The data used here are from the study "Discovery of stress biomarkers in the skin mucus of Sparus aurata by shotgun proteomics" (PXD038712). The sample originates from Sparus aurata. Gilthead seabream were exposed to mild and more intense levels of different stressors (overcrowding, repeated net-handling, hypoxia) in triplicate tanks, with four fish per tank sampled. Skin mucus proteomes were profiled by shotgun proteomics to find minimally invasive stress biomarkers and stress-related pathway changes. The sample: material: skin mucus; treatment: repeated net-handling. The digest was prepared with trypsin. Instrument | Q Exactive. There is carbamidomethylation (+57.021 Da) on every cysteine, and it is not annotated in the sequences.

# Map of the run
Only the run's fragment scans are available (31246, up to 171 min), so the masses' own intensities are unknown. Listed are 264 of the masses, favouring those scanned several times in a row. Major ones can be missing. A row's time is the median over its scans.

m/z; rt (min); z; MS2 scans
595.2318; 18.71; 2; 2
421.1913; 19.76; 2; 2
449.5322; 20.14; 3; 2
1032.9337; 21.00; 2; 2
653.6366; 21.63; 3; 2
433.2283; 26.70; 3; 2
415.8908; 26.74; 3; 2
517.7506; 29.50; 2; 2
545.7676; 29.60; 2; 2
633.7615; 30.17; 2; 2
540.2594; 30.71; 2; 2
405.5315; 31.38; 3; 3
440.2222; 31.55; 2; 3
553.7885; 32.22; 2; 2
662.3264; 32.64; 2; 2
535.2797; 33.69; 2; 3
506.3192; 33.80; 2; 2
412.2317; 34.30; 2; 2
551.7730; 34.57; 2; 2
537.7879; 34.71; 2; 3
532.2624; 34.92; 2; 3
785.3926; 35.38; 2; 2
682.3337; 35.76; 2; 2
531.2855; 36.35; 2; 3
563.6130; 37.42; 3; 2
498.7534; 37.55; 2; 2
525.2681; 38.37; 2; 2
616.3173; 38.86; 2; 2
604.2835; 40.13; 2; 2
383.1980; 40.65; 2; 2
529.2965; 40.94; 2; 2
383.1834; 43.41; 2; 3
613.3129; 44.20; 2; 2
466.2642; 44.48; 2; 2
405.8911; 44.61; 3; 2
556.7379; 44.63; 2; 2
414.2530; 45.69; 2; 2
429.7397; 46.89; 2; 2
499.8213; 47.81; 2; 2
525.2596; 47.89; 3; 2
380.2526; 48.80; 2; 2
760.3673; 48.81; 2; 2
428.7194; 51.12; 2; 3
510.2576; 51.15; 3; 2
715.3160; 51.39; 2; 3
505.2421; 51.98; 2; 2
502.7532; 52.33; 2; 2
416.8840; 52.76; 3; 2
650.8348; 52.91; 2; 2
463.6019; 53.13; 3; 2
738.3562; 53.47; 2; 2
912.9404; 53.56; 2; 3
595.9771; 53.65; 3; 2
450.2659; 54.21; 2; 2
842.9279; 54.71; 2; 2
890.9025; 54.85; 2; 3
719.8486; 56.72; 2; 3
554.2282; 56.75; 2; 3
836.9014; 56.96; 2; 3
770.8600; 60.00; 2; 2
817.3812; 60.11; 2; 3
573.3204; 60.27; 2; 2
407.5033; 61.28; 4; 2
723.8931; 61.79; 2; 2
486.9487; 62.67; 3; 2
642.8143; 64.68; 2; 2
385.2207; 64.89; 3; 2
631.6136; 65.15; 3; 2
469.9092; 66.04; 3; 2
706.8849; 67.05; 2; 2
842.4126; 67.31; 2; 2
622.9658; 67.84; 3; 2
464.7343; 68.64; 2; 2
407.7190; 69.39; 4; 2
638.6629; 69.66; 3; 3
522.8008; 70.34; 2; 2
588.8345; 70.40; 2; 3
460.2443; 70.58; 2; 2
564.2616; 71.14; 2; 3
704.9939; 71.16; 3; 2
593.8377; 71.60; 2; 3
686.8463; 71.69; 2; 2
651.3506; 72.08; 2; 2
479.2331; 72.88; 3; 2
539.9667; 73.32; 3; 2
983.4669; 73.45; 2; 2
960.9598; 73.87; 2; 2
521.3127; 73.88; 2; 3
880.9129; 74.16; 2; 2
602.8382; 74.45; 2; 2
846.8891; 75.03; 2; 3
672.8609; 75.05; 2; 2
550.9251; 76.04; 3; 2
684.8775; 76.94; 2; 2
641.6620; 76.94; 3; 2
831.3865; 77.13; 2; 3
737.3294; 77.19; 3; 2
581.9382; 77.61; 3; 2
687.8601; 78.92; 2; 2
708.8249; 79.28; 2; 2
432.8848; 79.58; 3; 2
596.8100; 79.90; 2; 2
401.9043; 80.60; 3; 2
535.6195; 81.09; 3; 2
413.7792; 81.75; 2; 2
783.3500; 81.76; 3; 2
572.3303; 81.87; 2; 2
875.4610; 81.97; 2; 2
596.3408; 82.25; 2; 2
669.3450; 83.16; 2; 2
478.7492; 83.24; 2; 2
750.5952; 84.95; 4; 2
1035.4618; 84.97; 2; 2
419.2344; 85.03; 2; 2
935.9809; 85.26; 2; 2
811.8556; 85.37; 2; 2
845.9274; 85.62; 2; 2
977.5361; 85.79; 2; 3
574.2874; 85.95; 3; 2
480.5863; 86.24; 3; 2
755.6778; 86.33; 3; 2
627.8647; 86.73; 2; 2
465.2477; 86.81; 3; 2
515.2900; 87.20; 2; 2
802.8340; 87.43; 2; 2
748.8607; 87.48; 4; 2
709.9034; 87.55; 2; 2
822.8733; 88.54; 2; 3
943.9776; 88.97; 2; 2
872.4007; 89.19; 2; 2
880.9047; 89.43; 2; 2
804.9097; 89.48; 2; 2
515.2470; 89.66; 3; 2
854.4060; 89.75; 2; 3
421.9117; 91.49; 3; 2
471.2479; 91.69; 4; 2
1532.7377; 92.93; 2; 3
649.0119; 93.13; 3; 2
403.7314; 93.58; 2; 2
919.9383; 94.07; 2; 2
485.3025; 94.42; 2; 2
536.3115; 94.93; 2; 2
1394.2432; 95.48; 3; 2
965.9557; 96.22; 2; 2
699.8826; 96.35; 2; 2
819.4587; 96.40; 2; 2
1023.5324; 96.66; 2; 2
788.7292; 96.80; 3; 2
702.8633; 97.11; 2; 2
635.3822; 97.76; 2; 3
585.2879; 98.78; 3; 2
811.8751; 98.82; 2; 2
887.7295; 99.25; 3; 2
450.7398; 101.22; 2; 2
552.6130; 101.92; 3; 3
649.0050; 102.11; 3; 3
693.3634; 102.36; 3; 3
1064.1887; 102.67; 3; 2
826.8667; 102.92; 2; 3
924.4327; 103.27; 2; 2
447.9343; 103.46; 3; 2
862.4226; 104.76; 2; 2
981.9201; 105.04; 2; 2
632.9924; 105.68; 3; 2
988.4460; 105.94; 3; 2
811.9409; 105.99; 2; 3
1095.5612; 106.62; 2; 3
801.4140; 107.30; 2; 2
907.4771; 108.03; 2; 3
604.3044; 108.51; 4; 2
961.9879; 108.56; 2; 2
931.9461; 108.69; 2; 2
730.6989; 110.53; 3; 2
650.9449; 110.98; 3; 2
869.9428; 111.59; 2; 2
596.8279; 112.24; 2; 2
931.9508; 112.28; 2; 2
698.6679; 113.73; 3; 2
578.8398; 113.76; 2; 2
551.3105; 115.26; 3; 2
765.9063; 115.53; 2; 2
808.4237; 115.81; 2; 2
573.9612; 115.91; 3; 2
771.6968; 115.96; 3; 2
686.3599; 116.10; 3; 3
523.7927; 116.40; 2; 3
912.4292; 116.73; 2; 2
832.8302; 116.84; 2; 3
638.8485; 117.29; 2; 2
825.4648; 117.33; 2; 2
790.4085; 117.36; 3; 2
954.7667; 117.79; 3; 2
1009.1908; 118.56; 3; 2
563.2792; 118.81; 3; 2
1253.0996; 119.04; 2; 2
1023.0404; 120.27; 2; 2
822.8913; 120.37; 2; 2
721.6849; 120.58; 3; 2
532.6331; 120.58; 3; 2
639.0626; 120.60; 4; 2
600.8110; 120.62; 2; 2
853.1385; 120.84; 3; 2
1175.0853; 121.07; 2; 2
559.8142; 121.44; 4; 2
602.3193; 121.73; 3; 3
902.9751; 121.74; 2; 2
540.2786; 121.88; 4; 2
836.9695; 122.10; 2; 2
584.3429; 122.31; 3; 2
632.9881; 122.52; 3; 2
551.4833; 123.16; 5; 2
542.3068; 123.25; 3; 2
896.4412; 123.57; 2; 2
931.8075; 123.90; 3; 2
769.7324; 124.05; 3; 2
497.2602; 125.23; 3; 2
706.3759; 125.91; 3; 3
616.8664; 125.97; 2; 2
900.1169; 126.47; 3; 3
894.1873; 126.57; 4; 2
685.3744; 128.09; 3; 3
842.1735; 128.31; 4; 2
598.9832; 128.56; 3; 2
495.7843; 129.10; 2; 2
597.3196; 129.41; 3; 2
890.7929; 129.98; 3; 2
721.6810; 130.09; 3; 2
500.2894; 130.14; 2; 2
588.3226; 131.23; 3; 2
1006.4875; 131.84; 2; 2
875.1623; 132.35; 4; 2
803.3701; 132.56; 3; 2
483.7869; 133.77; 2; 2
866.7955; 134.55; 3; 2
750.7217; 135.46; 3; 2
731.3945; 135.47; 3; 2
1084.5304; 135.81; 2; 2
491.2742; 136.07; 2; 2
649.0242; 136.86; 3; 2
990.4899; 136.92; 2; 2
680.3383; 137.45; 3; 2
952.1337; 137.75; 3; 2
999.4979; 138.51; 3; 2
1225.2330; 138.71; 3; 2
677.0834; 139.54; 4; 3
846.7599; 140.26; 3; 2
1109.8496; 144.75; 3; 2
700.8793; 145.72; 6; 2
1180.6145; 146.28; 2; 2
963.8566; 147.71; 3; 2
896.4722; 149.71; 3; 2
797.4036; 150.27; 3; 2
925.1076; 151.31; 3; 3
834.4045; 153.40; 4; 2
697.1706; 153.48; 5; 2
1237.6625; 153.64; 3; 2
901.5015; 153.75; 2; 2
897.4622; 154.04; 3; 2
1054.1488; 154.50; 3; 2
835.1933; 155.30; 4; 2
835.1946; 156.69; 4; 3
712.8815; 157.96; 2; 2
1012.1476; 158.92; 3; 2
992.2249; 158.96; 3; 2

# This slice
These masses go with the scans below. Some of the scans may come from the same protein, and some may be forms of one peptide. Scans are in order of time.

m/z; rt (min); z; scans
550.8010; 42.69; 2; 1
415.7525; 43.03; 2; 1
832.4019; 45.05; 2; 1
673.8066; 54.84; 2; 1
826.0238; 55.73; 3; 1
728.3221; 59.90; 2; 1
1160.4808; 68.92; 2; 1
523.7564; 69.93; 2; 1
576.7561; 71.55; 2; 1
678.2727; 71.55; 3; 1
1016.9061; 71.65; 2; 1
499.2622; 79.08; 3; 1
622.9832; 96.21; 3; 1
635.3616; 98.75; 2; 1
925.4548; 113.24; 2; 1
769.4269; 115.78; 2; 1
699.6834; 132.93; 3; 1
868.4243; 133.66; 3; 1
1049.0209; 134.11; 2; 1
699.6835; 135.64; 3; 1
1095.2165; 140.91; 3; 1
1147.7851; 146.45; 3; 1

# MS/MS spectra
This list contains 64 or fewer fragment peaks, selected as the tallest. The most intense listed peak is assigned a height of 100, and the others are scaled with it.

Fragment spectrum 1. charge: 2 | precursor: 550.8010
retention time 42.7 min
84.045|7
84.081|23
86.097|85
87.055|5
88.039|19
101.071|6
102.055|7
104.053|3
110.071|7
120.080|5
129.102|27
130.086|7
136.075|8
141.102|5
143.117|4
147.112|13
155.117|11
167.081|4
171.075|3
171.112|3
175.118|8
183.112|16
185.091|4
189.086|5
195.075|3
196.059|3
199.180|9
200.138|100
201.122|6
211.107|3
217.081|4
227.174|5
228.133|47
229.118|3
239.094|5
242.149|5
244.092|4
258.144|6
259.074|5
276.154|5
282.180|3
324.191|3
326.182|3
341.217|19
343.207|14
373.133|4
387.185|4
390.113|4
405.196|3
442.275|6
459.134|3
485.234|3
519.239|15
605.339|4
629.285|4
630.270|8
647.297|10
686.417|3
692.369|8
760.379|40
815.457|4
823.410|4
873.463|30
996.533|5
Assignments:
y1 +K	147.112
y2 +E	276.154
y3 +E	405.196
y4 +N	519.239
y5 +Q	647.297
y6 +L	760.379
y7 +I	873.463
b2 +NL	228.133
b3 +I	341.217
y1-H2O	129.102
y1-NH3	130.086
y2-H2O	258.144
y3-H2O	387.185
y5-H2O	629.285
y5-NH3	630.270
b2-NH3	211.107
b3-NH3	324.191
a1	87.055
a2	200.138
internal LI-CO	199.180
internal LI	227.174
internal LQ	242.149
internal NE	244.092
internal NEE	373.133
internal LQNE	485.234
immonium E-H2O	84.045
immonium K-NH3	84.081
immonium L/I	86.097
immonium Q	101.071
immonium E	102.055
Candidate peptides:
1) NLILQNEEK (near certain, 99%)
Source protein: Envoplakin a (evpla, A0A671YGU6)

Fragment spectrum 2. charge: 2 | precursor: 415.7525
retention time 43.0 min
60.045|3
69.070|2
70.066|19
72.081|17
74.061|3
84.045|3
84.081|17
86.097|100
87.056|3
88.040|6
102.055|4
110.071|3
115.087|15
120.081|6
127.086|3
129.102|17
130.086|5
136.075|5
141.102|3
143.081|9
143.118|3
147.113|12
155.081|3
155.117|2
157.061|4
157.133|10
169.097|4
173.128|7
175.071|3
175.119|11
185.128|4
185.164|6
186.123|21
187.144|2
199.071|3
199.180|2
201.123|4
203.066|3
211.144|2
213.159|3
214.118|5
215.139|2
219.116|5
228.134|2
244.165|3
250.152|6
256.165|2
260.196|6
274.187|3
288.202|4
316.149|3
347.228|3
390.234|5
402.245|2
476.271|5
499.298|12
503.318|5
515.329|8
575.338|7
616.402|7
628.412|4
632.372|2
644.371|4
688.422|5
Assignments:
y1 +K	147.113
y2 +L	260.196
y3 +S	347.228
y4 +E	476.271
y5 +V	575.338
y6 +L	688.422
b2 +AA	143.081
b3 +L	256.165
y1-H2O	129.102
y1-NH3	130.086
a2	115.087
internal AL-CO	157.133
internal SL-CO	173.128
internal AL	185.128
internal LV-CO	185.164
internal SL	201.123
internal LV	213.159
internal VES	316.149
immonium S	60.045
immonium V	72.081
immonium E-H2O	84.045
immonium K-NH3	84.081
immonium L/I	86.097
immonium E	102.055
Candidate peptides:
1) AALVESLK (near certain, 99%)
Source protein: Envoplakin a (evpla, A0A671YGU6)

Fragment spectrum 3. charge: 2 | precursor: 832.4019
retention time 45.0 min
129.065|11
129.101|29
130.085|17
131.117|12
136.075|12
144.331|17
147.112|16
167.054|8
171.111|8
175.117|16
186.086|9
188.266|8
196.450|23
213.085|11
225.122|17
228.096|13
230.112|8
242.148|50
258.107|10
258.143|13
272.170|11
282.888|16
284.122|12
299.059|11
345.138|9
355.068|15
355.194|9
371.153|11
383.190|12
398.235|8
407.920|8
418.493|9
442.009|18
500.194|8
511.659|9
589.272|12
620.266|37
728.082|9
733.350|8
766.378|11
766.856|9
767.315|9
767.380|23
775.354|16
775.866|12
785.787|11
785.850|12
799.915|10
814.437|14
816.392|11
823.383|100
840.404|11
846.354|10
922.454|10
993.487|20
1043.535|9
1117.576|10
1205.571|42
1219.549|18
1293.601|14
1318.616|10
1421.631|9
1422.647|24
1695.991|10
Assignments:
y1 +R	175.117
y2 +P	272.170
y5 +GEM	589.272
y7 +PH	823.383
y8 +V	922.454
y9 +A	993.487
y11 +PD	1205.571
y13 +ES	1421.631
y14++ +Q	775.354
b2 +LQ	242.148
b8	840.404
b2-NH3	225.122
internal PDA	284.122
internal QES	345.138
internal SPDA	371.153
internal PDAV	383.190
Candidate peptides:
1) LQESPDAVPHGEMPR picked at isotope +1 (near certain, 99%)
Source protein: DNA replication licensing factor MCM5 (MCM5, A0A671YLI5)

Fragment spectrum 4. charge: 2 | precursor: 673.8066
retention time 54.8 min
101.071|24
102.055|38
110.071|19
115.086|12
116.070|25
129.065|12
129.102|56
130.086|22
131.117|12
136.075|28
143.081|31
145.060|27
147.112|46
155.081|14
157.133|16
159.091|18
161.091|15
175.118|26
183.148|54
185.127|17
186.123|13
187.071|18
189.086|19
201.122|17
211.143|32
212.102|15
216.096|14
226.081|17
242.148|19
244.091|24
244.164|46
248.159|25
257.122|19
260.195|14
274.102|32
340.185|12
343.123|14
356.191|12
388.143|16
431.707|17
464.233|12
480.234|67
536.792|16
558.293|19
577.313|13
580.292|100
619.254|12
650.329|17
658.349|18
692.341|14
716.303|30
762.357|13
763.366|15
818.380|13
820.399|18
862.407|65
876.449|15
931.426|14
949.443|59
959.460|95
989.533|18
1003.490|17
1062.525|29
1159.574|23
Assignments:
y1 +K	147.112
y2 +P	244.164
y6	650.329
y8 +PD	862.407
y8++	431.707
y9 +P	959.460
y9++	480.234
b2 +SG	145.060
b3 +E	274.102
b4 +N	388.143
y1-H2O	129.102
y1-NH3	130.086
internal PDGFMA	619.254
immonium E	102.055
Candidate peptides:
1) SGENPPDGFMAPK (near certain, 99%)
Source protein: 3'-phosphoadenosine 5'-phosphosulfate synthase 2a (PAPSS2, A0A671WQR6)

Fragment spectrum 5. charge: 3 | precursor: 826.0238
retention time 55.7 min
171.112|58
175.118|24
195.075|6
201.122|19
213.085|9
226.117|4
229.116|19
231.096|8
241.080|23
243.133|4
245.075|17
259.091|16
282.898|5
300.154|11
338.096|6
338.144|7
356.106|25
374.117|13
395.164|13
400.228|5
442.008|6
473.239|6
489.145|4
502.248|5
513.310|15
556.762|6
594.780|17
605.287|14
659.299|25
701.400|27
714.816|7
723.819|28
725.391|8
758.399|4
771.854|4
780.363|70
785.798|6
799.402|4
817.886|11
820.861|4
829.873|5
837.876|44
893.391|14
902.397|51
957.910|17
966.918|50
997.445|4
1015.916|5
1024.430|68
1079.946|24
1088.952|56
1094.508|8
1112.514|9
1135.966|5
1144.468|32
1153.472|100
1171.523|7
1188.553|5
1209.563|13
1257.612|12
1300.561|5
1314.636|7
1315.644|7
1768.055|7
Assignments:
y1 +R	175.118
y5	701.400
y7++ +ED	473.239
y9 +NE	1188.553
y9++	594.780
y10++ +E	659.299
y11++ +E	723.819
y12++ +L	780.363
y13++ +D	837.876
y14++ +E	902.397
y15++ +E	966.918
y16++ +D	1024.430
y17++ +E	1088.952
y18++ +E	1153.472
b2 +AV	171.112
b3 +E	300.154
y6-NH3	799.402
y9-NH3	1171.523
y10-NH3	1300.561
y11-H2O++	714.816
y12-NH3++	771.854
y14-H2O++	893.391
y15-H2O++	957.910
y16-NH3++	1015.916
y17-H2O++	1079.946
y18-H2O++	1144.468
internal VE-CO	201.122
internal VE	229.116
internal EE-CO	231.096
internal EE-H2O	241.080
internal LE	243.133
internal ED	245.075
internal EE	259.091
internal EED-H2O	356.106
internal EED	374.117
internal DEED	489.145
Candidate peptides:
1) AVEEDEEDLEENEEDEQIRR (near certain, 99%)
Source protein: Proteasome assembly chaperone 1 (psmg1, A0A671TTW9)

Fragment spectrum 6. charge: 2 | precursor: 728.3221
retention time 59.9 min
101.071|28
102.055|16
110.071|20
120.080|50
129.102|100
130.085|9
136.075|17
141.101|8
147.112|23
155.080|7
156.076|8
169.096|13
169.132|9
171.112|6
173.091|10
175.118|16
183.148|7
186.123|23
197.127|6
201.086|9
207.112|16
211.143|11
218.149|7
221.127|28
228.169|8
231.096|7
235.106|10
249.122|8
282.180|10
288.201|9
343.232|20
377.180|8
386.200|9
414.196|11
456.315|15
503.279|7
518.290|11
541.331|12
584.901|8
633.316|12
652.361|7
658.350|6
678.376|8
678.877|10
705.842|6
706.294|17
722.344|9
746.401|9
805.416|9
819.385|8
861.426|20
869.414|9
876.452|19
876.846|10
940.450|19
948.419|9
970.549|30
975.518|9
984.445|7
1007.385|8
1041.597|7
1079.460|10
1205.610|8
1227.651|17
Assignments:
y1 +K	147.112
y6	706.294
y7 +I	819.385
y8 +E	948.419
y9 +M	1079.460
b2 +TF	249.122
b3 +Q	377.180
y1-H2O	129.102
y1-NH3	130.085
a2	221.127
immonium Q	101.071
immonium E	102.055
immonium F	120.080
Candidate peptides:
1) TFQMEISDENNK (near certain, 99%)
Source protein: Envoplakin a (evpla, A0A671YGU6)

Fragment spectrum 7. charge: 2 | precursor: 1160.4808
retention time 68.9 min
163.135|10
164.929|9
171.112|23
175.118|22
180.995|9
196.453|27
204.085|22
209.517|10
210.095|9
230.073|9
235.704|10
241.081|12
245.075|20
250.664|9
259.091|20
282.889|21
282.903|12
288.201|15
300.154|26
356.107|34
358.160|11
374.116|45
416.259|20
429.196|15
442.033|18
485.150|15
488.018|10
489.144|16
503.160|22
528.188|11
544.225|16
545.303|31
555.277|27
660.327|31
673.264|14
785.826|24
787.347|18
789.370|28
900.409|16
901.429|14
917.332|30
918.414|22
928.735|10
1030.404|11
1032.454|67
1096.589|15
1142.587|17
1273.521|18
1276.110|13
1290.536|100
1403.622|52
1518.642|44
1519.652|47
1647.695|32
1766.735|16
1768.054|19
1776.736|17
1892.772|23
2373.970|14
Relative to scan 5, this peptide measures about 156.10 Da lighter. Recurring here: scan 5's b2, b3 and y1. Moved by the same mass: that scan's y5 to 545.303 (y4 here), y9 to 1032.454 (y8 here).
Assignments:
y1 +R	175.118
y2 +I	288.201
y3 +Q	416.259
y4 +E	545.303
y5 +D	660.327
y6 +E	789.370
y7 +E	918.414
y8 +N	1032.454
y10 +EE	1290.536
y11 +L	1403.622
y12 +D	1518.642
y13 +E	1647.695
y14 +E	1776.736
b2 +AV	171.112
b3 +E	300.154
b4 +E	429.196
b5 +D	544.225
b6 +E	673.264
b8 +ED	917.332
y7-H2O	900.409
y10-NH3	1273.521
internal EE-H2O	241.081
internal ED	245.075
internal EE	259.091
internal EED-H2O	356.107
internal VEE	358.160
internal EED	374.116
internal DEED	489.144
internal EEDE	503.160
y12 isotope	1519.652
Candidate peptides:
1) AVEEDEEDLEENEEDEQIR (near certain, 99%)
Source protein: Proteasome assembly chaperone 1 (psmg1, A0A671TTW9)

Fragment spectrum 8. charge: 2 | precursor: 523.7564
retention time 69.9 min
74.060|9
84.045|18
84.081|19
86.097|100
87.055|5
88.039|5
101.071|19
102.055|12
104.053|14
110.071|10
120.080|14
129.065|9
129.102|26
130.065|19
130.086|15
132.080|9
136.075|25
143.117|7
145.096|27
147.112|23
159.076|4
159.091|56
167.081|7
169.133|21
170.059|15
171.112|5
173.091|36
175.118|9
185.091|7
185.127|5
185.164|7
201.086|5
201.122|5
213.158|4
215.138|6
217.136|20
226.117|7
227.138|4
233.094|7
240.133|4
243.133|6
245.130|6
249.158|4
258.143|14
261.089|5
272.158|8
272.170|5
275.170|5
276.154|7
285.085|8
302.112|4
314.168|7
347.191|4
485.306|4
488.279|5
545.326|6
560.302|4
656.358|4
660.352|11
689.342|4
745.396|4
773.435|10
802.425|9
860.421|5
Assignments:
y1 +K	147.112
y2 +Q	275.170
y4 +NV	488.279
y6 +AW	745.396
y7 +D	860.421
b2 +WD	302.112
y1-H2O	129.102
y1-NH3	130.086
y2-NH3	258.143
immonium Q-NH3	84.045
immonium K-NH3	84.081
immonium N	87.055
immonium D	88.039
immonium Q	101.071
immonium W	159.091
Candidate peptides:
1) WDAWNVQK (near certain, 99%)
Source protein: Diazepam binding inhibitor, acyl-CoA binding protein (LOC115576979, A0A671YYQ8)
Probably mixed in: TAVLAELAEK [z=2] - b2 173.091, b3 272.158, y2 276.154, y3 347.191, y6 660.352, y7 773.435

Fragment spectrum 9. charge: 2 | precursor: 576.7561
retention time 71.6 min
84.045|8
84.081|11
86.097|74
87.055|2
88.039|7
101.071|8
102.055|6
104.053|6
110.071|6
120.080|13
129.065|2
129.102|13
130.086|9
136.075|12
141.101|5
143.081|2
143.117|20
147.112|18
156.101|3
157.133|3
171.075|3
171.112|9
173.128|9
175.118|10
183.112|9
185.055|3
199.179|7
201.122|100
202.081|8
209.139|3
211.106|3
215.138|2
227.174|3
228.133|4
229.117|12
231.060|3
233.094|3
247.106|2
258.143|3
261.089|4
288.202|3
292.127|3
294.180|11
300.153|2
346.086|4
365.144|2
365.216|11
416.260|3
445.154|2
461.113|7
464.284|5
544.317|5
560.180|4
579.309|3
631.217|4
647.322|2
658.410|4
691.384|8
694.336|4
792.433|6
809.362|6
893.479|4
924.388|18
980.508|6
Assignments:
y1 +K	147.112
y2 +F	294.180
y3 +A	365.216
y4 +V	464.284
y5 +D	579.309
y6 +D	694.336
y7 +D	809.362
y8 +D	924.388
b2 +DL	229.117
y1-H2O	129.102
y1-NH3	130.086
b2-H2O	211.106
a1	88.039
a2	201.122
internal VA-CO	143.117
internal VA	171.112
internal DD	231.060
internal DDD	346.086
internal DDDV	445.154
internal DDDD	461.113
immonium K-NH3	84.081
immonium L/I	86.097
immonium F	120.080
Candidate peptides:
1) DLDDDDVAFK (near certain, 99%)
Source protein: Translation machinery associated 7 homolog (tma7, A0A671UFT7)

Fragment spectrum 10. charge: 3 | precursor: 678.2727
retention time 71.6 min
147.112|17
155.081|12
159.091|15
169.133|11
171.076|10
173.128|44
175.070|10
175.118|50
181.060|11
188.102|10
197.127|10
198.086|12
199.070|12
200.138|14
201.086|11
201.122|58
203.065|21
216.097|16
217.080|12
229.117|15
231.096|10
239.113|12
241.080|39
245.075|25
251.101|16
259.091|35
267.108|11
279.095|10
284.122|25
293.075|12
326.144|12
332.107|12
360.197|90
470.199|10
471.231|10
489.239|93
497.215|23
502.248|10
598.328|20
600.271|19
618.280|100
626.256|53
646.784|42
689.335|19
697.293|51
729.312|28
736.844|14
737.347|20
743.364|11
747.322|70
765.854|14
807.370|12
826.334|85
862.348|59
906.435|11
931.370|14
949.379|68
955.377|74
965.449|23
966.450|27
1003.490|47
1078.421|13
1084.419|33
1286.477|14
Assignments:
y1 +R	175.118
y3 +GQ	360.197
y4 +E	489.239
y5 +E	618.280
y6 +E	747.322
y7 +D	862.348
y8 +S	949.379
y9 +E	1078.421
b2 +DL	229.117
b4 +MH	497.215
b5 +E	626.256
b6 +A	697.293
b7 +E	826.334
b8 +E	955.377
b9 +E	1084.419
b11 +SD	1286.477
y4-H2O	471.231
y5-H2O	600.271
y6-H2O	729.312
y8-H2O	931.370
a2	201.122
internal SD-CO	175.070
internal ES-H2O	199.070
internal EA	201.086
internal SD	203.065
internal ES	217.080
internal EE-CO	231.096
internal HE-CO	239.113
internal EE-H2O	241.080
internal DE	245.075
internal EE	259.091
internal HE	267.108
internal ESD	332.107
Candidate peptides:
1) DLMHEAEEESDEEEGQR (near certain, 99%)
Source protein: NSFL1 cofactor p47 (NSFL1C, A0A671WXW5)

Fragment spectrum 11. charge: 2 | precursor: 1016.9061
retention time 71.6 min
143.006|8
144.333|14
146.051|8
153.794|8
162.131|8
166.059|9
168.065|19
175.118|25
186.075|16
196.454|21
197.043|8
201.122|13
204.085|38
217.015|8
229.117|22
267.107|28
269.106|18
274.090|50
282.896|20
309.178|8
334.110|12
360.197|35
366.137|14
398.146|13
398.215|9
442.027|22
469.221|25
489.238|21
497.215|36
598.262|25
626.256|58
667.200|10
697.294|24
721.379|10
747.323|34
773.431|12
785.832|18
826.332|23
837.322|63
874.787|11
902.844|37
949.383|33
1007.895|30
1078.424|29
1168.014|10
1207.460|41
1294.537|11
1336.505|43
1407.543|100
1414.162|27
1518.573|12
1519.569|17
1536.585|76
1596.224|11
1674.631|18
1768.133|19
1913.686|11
Same neutral mass as scan 10, in a different charge state and at about the same time. Shared peaks include that scan's b6, b7, y1, y3, y4, y6, y8 and y9.
Assignments:
y1 +R	175.118
y3 +GQ	360.197
y4 +E	489.238
y6 +EE	747.323
y8 +SD	949.383
y9 +E	1078.424
y10 +E	1207.460
y11 +E	1336.505
y12 +A	1407.543
y13 +E	1536.585
y14++ +H	837.322
y15++ +M	902.844
b2 +DL	229.117
b4 +MH	497.215
b5 +E	626.256
b6 +A	697.294
b7 +E	826.332
y13-H2O	1518.573
y13-NH3	1519.569
a2	201.122
a4	469.221
a5	598.262
precursor-H2O++	1007.895
internal HE	267.107
internal MH	269.106
internal MHE	398.146
Candidate peptides:
1) DLMHEAEEESDEEEGQR (near certain, 99%)
Source protein: NSFL1 cofactor p47 (NSFL1C, A0A671WXW5)

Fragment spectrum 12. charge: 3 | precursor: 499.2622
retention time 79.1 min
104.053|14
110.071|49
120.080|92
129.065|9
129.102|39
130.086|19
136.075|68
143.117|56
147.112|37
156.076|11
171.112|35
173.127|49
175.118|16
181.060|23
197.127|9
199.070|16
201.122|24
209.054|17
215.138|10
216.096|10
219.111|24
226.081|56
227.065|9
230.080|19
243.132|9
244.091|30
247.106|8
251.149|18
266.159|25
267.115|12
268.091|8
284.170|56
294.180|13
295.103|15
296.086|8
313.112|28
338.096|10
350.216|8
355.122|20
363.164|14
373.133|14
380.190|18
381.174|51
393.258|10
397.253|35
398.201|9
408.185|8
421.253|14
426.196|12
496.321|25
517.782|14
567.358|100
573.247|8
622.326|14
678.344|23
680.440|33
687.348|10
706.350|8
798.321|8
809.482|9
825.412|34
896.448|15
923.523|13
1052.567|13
Assignments:
y1 +K	147.112
y2 +H	284.170
y3 +L	397.253
y4 +V	496.321
y5 +A	567.358
y6 +I	680.440
y7 +E	809.482
y8 +N	923.523
y9 +E	1052.567
b2 +EN	244.091
b5 +SIE	573.247
y1-H2O	129.102
y1-NH3	130.086
y2-H2O	266.159
y9-H2O++	517.782
b2-H2O	226.081
b2-NH3	227.065
b3-H2O	313.112
b4-H2O	426.196
b7-H2O	798.321
a2	216.096
internal VLH	350.216
internal ENE-H2O	355.122
internal ENE	373.133
internal AVLH	421.253
immonium H	110.071
Candidate peptides:
1) ENSIENEIAVLHK (near certain, 99%)
Source protein: Calcium/calmodulin dependent protein kinase I (CAMK1, A0A671W072)

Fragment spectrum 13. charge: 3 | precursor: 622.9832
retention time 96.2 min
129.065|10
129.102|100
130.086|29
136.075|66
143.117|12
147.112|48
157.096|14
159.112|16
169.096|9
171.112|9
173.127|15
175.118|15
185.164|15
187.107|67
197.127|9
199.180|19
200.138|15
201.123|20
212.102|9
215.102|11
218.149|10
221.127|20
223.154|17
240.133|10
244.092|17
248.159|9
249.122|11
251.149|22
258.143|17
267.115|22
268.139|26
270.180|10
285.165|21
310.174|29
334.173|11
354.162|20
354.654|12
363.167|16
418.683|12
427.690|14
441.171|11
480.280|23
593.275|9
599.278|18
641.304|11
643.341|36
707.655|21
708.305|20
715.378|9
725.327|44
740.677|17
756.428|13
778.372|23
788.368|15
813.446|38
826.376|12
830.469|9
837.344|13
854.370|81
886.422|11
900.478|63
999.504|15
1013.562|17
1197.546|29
Assignments:
y1 +K	147.112
y2 +Y	310.174
y4 +GL	480.280
y5 +Y	643.341
y6 +L	756.428
y7 +G	813.446
y8 +S	900.478
y9 +L	1013.562
b2 +QR	285.165
b6	725.327
b6++	363.167
b7 +E	854.370
b7++	427.690
y1-H2O	129.102
y1-NH3	130.086
b2-NH3	268.139
b5-NH3	593.275
b6-NH3	708.305
b6-H2O++	354.162
b6-NH3++	354.654
b7-NH3	837.344
b7-H2O++	418.683
a7	826.376
internal GL-CO	143.117
internal GL	171.112
internal LS-CO	173.127
internal LS	201.123
internal PN	212.102
internal LSG-H2O	240.133
internal LSG	258.143
internal GLY	334.173
internal PNND	441.171
immonium Y	136.075
Candidate peptides:
1) QRPNNDELSGLYGLYK (near certain, 99%)
Source protein: Diazepam binding inhibitor, acyl-CoA binding protein (LOC115576979, A0A671YYQ8)

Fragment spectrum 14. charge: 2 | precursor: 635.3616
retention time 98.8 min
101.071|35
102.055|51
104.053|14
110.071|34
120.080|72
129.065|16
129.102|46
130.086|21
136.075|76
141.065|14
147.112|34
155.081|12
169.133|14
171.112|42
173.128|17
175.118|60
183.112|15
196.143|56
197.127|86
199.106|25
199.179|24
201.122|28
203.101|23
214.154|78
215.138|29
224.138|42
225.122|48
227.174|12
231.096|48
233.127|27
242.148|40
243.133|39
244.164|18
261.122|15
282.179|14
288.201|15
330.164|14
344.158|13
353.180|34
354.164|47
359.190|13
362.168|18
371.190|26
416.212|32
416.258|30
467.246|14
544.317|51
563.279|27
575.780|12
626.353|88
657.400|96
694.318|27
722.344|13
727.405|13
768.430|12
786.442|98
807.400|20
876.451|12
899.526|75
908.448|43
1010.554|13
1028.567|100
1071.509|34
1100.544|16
Assignments:
y1 +R	175.118
y2 +L	288.201
y3 +Q	416.258
y4 +Q	544.317
y5 +L	657.400
y6 +E	786.442
y7 +L	899.526
y8 +E	1028.567
b2 +QL	242.148
b3 +E	371.190
y6-H2O	768.430
y8-H2O	1010.554
b2-H2O	224.138
b2-NH3	225.122
b3-H2O	353.180
b3-NH3	354.164
b4-NH3	467.246
a1	101.071
a2	214.154
precursor-H2O++	626.353
internal LE-CO	215.138
internal LE	243.133
immonium E	102.055
Candidate peptides:
1) QLELELQQLR (near certain, 99%)
Source protein: Envoplakin a (evpla, A0A671YGU6)
Probably mixed in: TPYTIMFGPDK [z=2] - y1 147.112, b2 199.106, y3 359.190, b3 362.168, y4 416.212, y5 563.279, y6 694.318, y7 807.400, y8 908.448, y9 1071.509

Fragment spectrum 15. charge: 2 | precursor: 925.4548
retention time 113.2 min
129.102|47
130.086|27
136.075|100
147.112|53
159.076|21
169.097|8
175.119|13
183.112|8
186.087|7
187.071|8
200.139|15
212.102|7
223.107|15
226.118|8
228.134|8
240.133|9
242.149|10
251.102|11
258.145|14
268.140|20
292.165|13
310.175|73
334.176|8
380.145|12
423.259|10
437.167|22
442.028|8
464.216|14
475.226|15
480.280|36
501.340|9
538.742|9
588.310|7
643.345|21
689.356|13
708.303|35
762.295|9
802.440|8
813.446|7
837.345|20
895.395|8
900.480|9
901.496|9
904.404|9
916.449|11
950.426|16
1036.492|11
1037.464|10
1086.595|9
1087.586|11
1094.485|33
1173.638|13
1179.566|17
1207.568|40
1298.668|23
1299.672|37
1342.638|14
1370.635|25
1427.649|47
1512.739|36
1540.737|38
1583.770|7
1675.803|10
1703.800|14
Against scan 13, this peptide measures about 17.03 Da lighter. The peaks in common include scan 13's y1, y2, y4, y5, y7 and y8. Shifted by that mass: that scan's b2 to 268.140, b6 to 708.303, b7 to 837.345.
Assignments:
y1 +K	147.112
y2 +Y	310.175
y3 +L	423.259
y4 +G	480.280
y5 +Y	643.345
y7 +GL	813.446
y8 +S	900.480
b2 +[Gln->pyro-Glu]-QR	268.140
b6	708.303
b7 +E	837.345
b8 +L	950.426
b9 +S	1037.464
b10 +G	1094.485
b11 +L	1207.568
b12 +Y	1370.635
b13 +G	1427.649
b14 +L	1540.737
b15 +Y	1703.800
y1-H2O	129.102
y1-NH3	130.086
y2-H2O	292.165
b10-H2O++	538.742
a11	1179.566
a12	1342.638
a14	1512.739
a15	1675.803
precursor-H2O++	916.449
internal PN	212.102
internal LSG-H2O	240.133
internal LSG	258.145
internal GLY	334.176
immonium Y	136.075
Candidate peptides:
1) [Gln->pyro-Glu]-QRPNNDELSGLYGLYK (near certain, 99%)
Source protein: Diazepam binding inhibitor, acyl-CoA binding protein (LOC115576979, A0A671YYQ8)

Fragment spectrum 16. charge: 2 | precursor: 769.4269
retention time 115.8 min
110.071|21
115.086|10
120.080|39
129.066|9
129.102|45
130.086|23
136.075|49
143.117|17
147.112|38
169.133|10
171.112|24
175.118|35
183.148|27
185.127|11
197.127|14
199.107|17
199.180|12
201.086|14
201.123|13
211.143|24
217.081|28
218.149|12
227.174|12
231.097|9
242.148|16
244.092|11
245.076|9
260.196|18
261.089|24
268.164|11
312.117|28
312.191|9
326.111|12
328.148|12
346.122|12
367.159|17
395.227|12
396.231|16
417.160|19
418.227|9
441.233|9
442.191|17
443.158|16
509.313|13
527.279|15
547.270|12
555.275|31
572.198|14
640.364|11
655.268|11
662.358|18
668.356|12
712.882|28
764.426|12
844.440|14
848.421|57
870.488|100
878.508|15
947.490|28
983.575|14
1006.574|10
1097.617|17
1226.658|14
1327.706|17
Assignments:
y1 +K	147.112
y2 +A	218.149
y4 +EA	418.227
y5 +E	547.270
y8 +PLL	870.488
y9 +L	983.575
y10 +N	1097.617
y11 +E	1226.658
y12 +T	1327.706
y13++ +P	712.882
b2 +LP	211.143
b3 +T	312.191
b4 +E	441.233
b5 +N	555.275
b6 +L	668.356
y1-H2O	129.102
y1-NH3	130.086
y2-NH3	201.123
a2	183.148
a5	527.279
a6	640.364
internal PTE	328.148
internal PTEN	442.191
Candidate peptides:
1) LPTENLPLLEEAAK (near certain, 99%)
Source protein: DNA replication licensing factor MCM5 (MCM5, A0A671YLI5)

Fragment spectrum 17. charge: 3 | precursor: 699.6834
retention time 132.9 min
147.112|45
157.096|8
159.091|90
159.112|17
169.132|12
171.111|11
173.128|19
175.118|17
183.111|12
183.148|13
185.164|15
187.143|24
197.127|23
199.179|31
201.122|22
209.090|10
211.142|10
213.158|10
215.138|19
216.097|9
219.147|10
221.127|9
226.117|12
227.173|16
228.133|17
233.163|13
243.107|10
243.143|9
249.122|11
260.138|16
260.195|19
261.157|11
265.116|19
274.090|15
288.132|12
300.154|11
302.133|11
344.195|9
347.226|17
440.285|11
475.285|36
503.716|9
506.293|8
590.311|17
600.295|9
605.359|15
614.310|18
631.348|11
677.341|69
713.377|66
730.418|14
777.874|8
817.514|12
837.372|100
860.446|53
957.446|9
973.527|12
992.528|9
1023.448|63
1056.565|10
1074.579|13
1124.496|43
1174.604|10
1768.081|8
Assignments:
y1 +K	147.112
y2 +I	260.195
y3 +S	347.226
y5 +GA	475.285
y6 +D	590.311
y7 +S	677.341
y8 +C	837.372
y9 +W	1023.448
y10 +T	1124.496
b2 +NK	243.143
b5 +EEL	614.310
b6 +V	713.377
b7 +F	860.446
b8 +L	973.527
b9 +T	1074.579
y4-NH3++	201.122
y9-NH3++	503.716
b2-NH3	226.117
b9-H2O	1056.565
internal LV-CO	185.164
internal LT-CO	187.143
internal LT-H2O	197.127
internal LV	213.158
internal LT	215.138
internal GAS	216.097
internal FL-CO	233.163
internal TW-CO	260.138
internal FL	261.157
internal TW	288.132
immonium W	159.091
Candidate peptides:
1) NKEELVFLTWCSDGASIK (near certain, 99%)
Source protein: Cofilin-1-like (LOC115596464, A0A671YQQ7)

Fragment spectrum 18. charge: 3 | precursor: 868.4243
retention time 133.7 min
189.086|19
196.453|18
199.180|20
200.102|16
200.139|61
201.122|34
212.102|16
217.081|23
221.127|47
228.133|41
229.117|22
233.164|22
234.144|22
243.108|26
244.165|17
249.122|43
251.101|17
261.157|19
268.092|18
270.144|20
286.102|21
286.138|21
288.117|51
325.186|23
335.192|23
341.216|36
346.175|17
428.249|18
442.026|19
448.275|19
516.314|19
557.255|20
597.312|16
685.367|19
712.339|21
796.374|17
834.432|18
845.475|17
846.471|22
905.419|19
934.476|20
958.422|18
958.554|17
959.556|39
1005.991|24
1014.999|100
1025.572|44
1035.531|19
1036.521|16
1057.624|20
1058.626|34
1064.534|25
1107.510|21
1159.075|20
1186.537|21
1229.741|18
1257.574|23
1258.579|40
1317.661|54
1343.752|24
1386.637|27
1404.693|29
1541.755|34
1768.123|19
Assignments:
y2 +SK	234.144
y3 +T	335.192
y4 +L	448.275
y7 +EAW	834.432
y12	1317.661
y13 +S	1404.693
y14 +H	1541.755
y18++	1014.999
y19++ +V	1064.534
b3 +TAD	288.117
y18-H2O++	1005.991
b6-H2O	557.255
internal PLN	325.186
internal PLNYHS	712.339
Candidate peptides:
1) TADTSVPLNYHSPSAEVEAWLTSK (very likely, 90%)
Source protein: EPS8 signaling adaptor L1a (eps8l1a, A0A671W900)

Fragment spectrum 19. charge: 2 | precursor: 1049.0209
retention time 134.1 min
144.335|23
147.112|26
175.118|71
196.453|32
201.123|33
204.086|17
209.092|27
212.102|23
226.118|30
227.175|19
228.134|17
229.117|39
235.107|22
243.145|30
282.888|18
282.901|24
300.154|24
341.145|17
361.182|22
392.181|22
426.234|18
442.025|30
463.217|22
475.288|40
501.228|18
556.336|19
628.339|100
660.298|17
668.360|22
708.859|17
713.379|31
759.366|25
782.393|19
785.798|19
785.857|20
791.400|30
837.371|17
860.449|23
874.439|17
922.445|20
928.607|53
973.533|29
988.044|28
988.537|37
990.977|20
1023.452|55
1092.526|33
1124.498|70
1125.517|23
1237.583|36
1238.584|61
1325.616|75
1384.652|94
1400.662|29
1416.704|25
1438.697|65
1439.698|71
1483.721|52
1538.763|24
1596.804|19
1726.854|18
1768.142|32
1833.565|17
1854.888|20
The same neutral mass as scan 17, at another charge. The peaks in common include scan 17's b6, b7, b8, y1, y5, y8, y9 and y10.
Assignments:
y1 +K	147.112
y5	475.288
y8 +CSD	837.371
y9 +W	1023.452
y10 +T	1124.498
y11 +L	1237.583
y12 +F	1384.652
y13 +V	1483.721
y14 +L	1596.804
y16 +EE	1854.888
b2 +NK	243.145
b4 +EE	501.228
b6 +LV	713.379
b7 +F	860.449
b8 +L	973.533
b2-NH3	226.118
Candidate peptides:
1) NKEELVFLTWCSDGASIK (near certain, 99%)
Source protein: Cofilin-1-like (LOC115596464, A0A671YQQ7)

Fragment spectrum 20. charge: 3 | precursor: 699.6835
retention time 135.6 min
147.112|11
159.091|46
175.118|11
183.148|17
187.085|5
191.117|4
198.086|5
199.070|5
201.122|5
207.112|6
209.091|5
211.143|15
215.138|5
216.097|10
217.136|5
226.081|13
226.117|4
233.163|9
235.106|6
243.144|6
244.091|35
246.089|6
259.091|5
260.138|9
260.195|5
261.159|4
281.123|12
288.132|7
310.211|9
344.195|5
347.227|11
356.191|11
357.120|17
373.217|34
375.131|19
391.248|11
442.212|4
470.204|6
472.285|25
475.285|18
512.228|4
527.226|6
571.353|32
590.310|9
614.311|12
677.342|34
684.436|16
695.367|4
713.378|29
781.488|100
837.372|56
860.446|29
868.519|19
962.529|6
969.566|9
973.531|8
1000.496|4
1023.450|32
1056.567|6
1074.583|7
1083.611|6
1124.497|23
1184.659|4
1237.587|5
The same precursor as scan 17, but 3 min later. The peaks in common include scan 17's y2, y3, y5, y6, y7, y8, y9 and y10.
Assignments:
y1 +K	147.112
y2 +I	260.195
y3 +S	347.227
y5 +GA	475.285
y6 +D	590.310
y7 +S	677.342
y8 +C	837.372
y9 +W	1023.450
y9++	512.228
y10 +T	1124.497
y11 +L	1237.587
b2 +NK	243.144
b5 +EEL	614.311
b6 +V	713.378
b7 +F	860.446
b8 +L	973.531
b9 +T	1074.583
y4-NH3++	201.122
b2-NH3	226.117
b6-H2O	695.367
b9-H2O	1056.567
internal GAS-H2O	198.086
internal LT	215.138
internal GAS	216.097
internal FL-CO	233.163
internal DGA	244.091
internal EE	259.091
internal TW-CO	260.138
internal FL	261.159
internal TW	288.132
immonium W	159.091
Candidate peptides:
1) NKEELVFLTWCSDGASIK (near certain, 99%)
Source protein: Cofilin-1-like (LOC115596464, A0A671YQQ7)

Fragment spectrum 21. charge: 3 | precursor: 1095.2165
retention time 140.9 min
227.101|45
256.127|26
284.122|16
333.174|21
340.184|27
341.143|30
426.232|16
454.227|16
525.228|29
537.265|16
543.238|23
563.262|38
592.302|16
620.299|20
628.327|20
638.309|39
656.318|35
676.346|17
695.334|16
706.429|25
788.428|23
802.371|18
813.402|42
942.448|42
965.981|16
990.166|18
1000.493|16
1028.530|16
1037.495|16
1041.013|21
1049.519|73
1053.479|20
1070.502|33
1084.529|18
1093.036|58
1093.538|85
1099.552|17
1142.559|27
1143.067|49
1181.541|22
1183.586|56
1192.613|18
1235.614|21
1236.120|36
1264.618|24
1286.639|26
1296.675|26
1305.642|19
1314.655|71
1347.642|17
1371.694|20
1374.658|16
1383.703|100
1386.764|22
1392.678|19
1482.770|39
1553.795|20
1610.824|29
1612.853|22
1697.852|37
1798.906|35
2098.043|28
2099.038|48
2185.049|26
Assignments:
y3 +GEK	333.174
y5 +TE	563.262
y6 +L	676.346
y7 +H	813.402
y8 +E	942.448
y9 +Q	1070.502
y10 +L	1183.586
y10++	592.302
y11 +L	1296.675
y12 +S	1383.703
y13 +V	1482.770
y14 +A	1553.795
y15 +G	1610.824
y16 +S	1697.852
y17 +T	1798.906
y20 +PAM	2098.043
y20++	1049.519
y21 +S	2185.049
y21++	1093.036
y22++ +V	1142.559
y24++ +SV	1235.614
y26++ +GT	1314.655
b6	543.238
b7 +L	656.318
b11	1000.493
b12 +V	1099.552
y9-NH3	1053.479
y20-NH3++	1041.013
y21-NH3++	1084.529
y26-H2O++	1305.642
b6-H2O	525.228
b7-H2O	638.309
b8-H2O	695.334
a7	628.327
internal PE	227.101
internal SPA	256.127
internal GPE	284.122
internal PEL	340.184
internal GGPE	341.143
y21++ isotope	1093.538
y22++ isotope	1143.067
y24++ isotope	1236.120
y20 isotope	2099.038
Candidate peptides:
1) TTGGPELGTSVVSPAMTSGAVSLLQEHLTEGEK (near certain, 99%)
Source protein: EPS8 signaling adaptor L1a (eps8l1a, A0A671W900)

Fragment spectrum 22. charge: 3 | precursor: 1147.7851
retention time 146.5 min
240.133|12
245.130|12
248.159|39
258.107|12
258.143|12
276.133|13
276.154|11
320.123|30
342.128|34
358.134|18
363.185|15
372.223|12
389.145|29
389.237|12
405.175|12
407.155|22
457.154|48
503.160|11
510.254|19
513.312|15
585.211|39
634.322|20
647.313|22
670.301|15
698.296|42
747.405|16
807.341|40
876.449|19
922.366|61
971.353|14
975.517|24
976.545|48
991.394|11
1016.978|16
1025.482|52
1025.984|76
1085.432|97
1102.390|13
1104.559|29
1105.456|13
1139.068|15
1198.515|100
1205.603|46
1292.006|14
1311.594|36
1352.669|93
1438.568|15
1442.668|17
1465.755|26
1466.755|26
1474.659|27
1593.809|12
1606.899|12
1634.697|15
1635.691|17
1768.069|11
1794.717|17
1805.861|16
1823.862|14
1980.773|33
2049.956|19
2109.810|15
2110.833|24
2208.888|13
Assignments:
y2 +TK	248.159
y3 +D	363.185
y4 +F	510.254
y5 +H	647.313
y6 +C	807.341
y7 +D	922.366
y8 +Y	1085.432
y9 +L	1198.515
y10 +I	1311.594
y11 +Y	1474.659
y12 +C	1634.697
y13 +C	1794.717
y15 +GE	1980.773
y16 +E	2109.810
y17 +V	2208.888
b3 +DGF	320.123
b4 +S	407.155
b8	971.353
b9 +M	1102.390
y20-NH3++	1292.006
b4-H2O	389.145
internal FQE	405.175
y12 isotope	1635.691
Candidate peptides:
1) DGFSCFQEMMVEGECCYILYDCHFDTK (near certain, 99%)
Source protein: Cofilin-1-like (LOC115596464, A0A671YQQ7)

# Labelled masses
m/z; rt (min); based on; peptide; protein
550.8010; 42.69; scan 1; NLILQNEEK; evpla
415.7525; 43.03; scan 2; AALVESLK; evpla
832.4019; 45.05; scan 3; LQESPDAVPHGEMPR picked at isotope +1; MCM5
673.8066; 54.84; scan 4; SGENPPDGFMAPK; PAPSS2
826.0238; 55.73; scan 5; AVEEDEEDLEENEEDEQIRR; psmg1
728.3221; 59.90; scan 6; TFQMEISDENNK; evpla
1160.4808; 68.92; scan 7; AVEEDEEDLEENEEDEQIR; psmg1
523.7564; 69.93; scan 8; WDAWNVQK; Diazepam binding inhibitor, acyl-CoA binding protein (A0A671YYQ8)
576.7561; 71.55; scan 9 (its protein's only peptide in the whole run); DLDDDDVAFK; tma7 (rests on one peptide)
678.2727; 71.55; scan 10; DLMHEAEEESDEEEGQR; NSFL1C
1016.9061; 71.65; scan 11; DLMHEAEEESDEEEGQR; NSFL1C
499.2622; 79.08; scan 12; ENSIENEIAVLHK; CAMK1
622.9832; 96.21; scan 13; QRPNNDELSGLYGLYK; Diazepam binding inhibitor, acyl-CoA binding protein (A0A671YYQ8)
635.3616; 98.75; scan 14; QLELELQQLR; evpla
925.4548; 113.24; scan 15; [Gln->pyro-Glu]-QRPNNDELSGLYGLYK; Diazepam binding inhibitor, acyl-CoA binding protein (A0A671YYQ8)
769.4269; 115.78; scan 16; LPTENLPLLEEAAK; MCM5
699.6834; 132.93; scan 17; NKEELVFLTWCSDGASIK; Cofilin-1-like (A0A671YQQ7)
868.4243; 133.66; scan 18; TADTSVPLNYHSPSAEVEAWLTSK; eps8l1a
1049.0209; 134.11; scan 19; NKEELVFLTWCSDGASIK; Cofilin-1-like (A0A671YQQ7)
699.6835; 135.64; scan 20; NKEELVFLTWCSDGASIK; Cofilin-1-like (A0A671YQQ7)
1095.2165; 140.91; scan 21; TTGGPELGTSVVSPAMTSGAVSLLQEHLTEGEK; eps8l1a
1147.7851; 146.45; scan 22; DGFSCFQEMMVEGECCYILYDCHFDTK; Cofilin-1-like (A0A671YQQ7)

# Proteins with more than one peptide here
- Scans 1, 2, 6 and 14: 4 peptides of Envoplakin a (evpla, A0A671YGU6). These scans cover residues 475-482, 858-866, 1067-1078 and 1377-1386 of its 1991 residues.
- Scans 3 and 16: 2 peptides of DNA replication licensing factor MCM5 (MCM5, A0A671YLI5). These scans cover residues 93-106 and 231-245 of its 737 residues.
- Scans 5 and 7: 2 peptides of Proteasome assembly chaperone 1 (psmg1, A0A671TTW9). These scans cover residues 15-34 of its 279 residues.
- Scans 8, 13 and 15: 2 peptides of Diazepam binding inhibitor, acyl-CoA binding protein (LOC115576979, A0A671YYQ8). These scans cover residues 17-32 and 55-62 of its 88 residues.
- Scans 17, 19, 20 and 22: 2 peptides of Cofilin-1-like (LOC115596464, A0A671YQQ7). These scans cover residues 60-86 and 90-107 of its 160 residues.
- Scans 18 and 21: 2 peptides of EPS8 signaling adaptor L1a (eps8l1a, A0A671W900). These scans cover residues 163-195 and 434-457 of its 540 residues.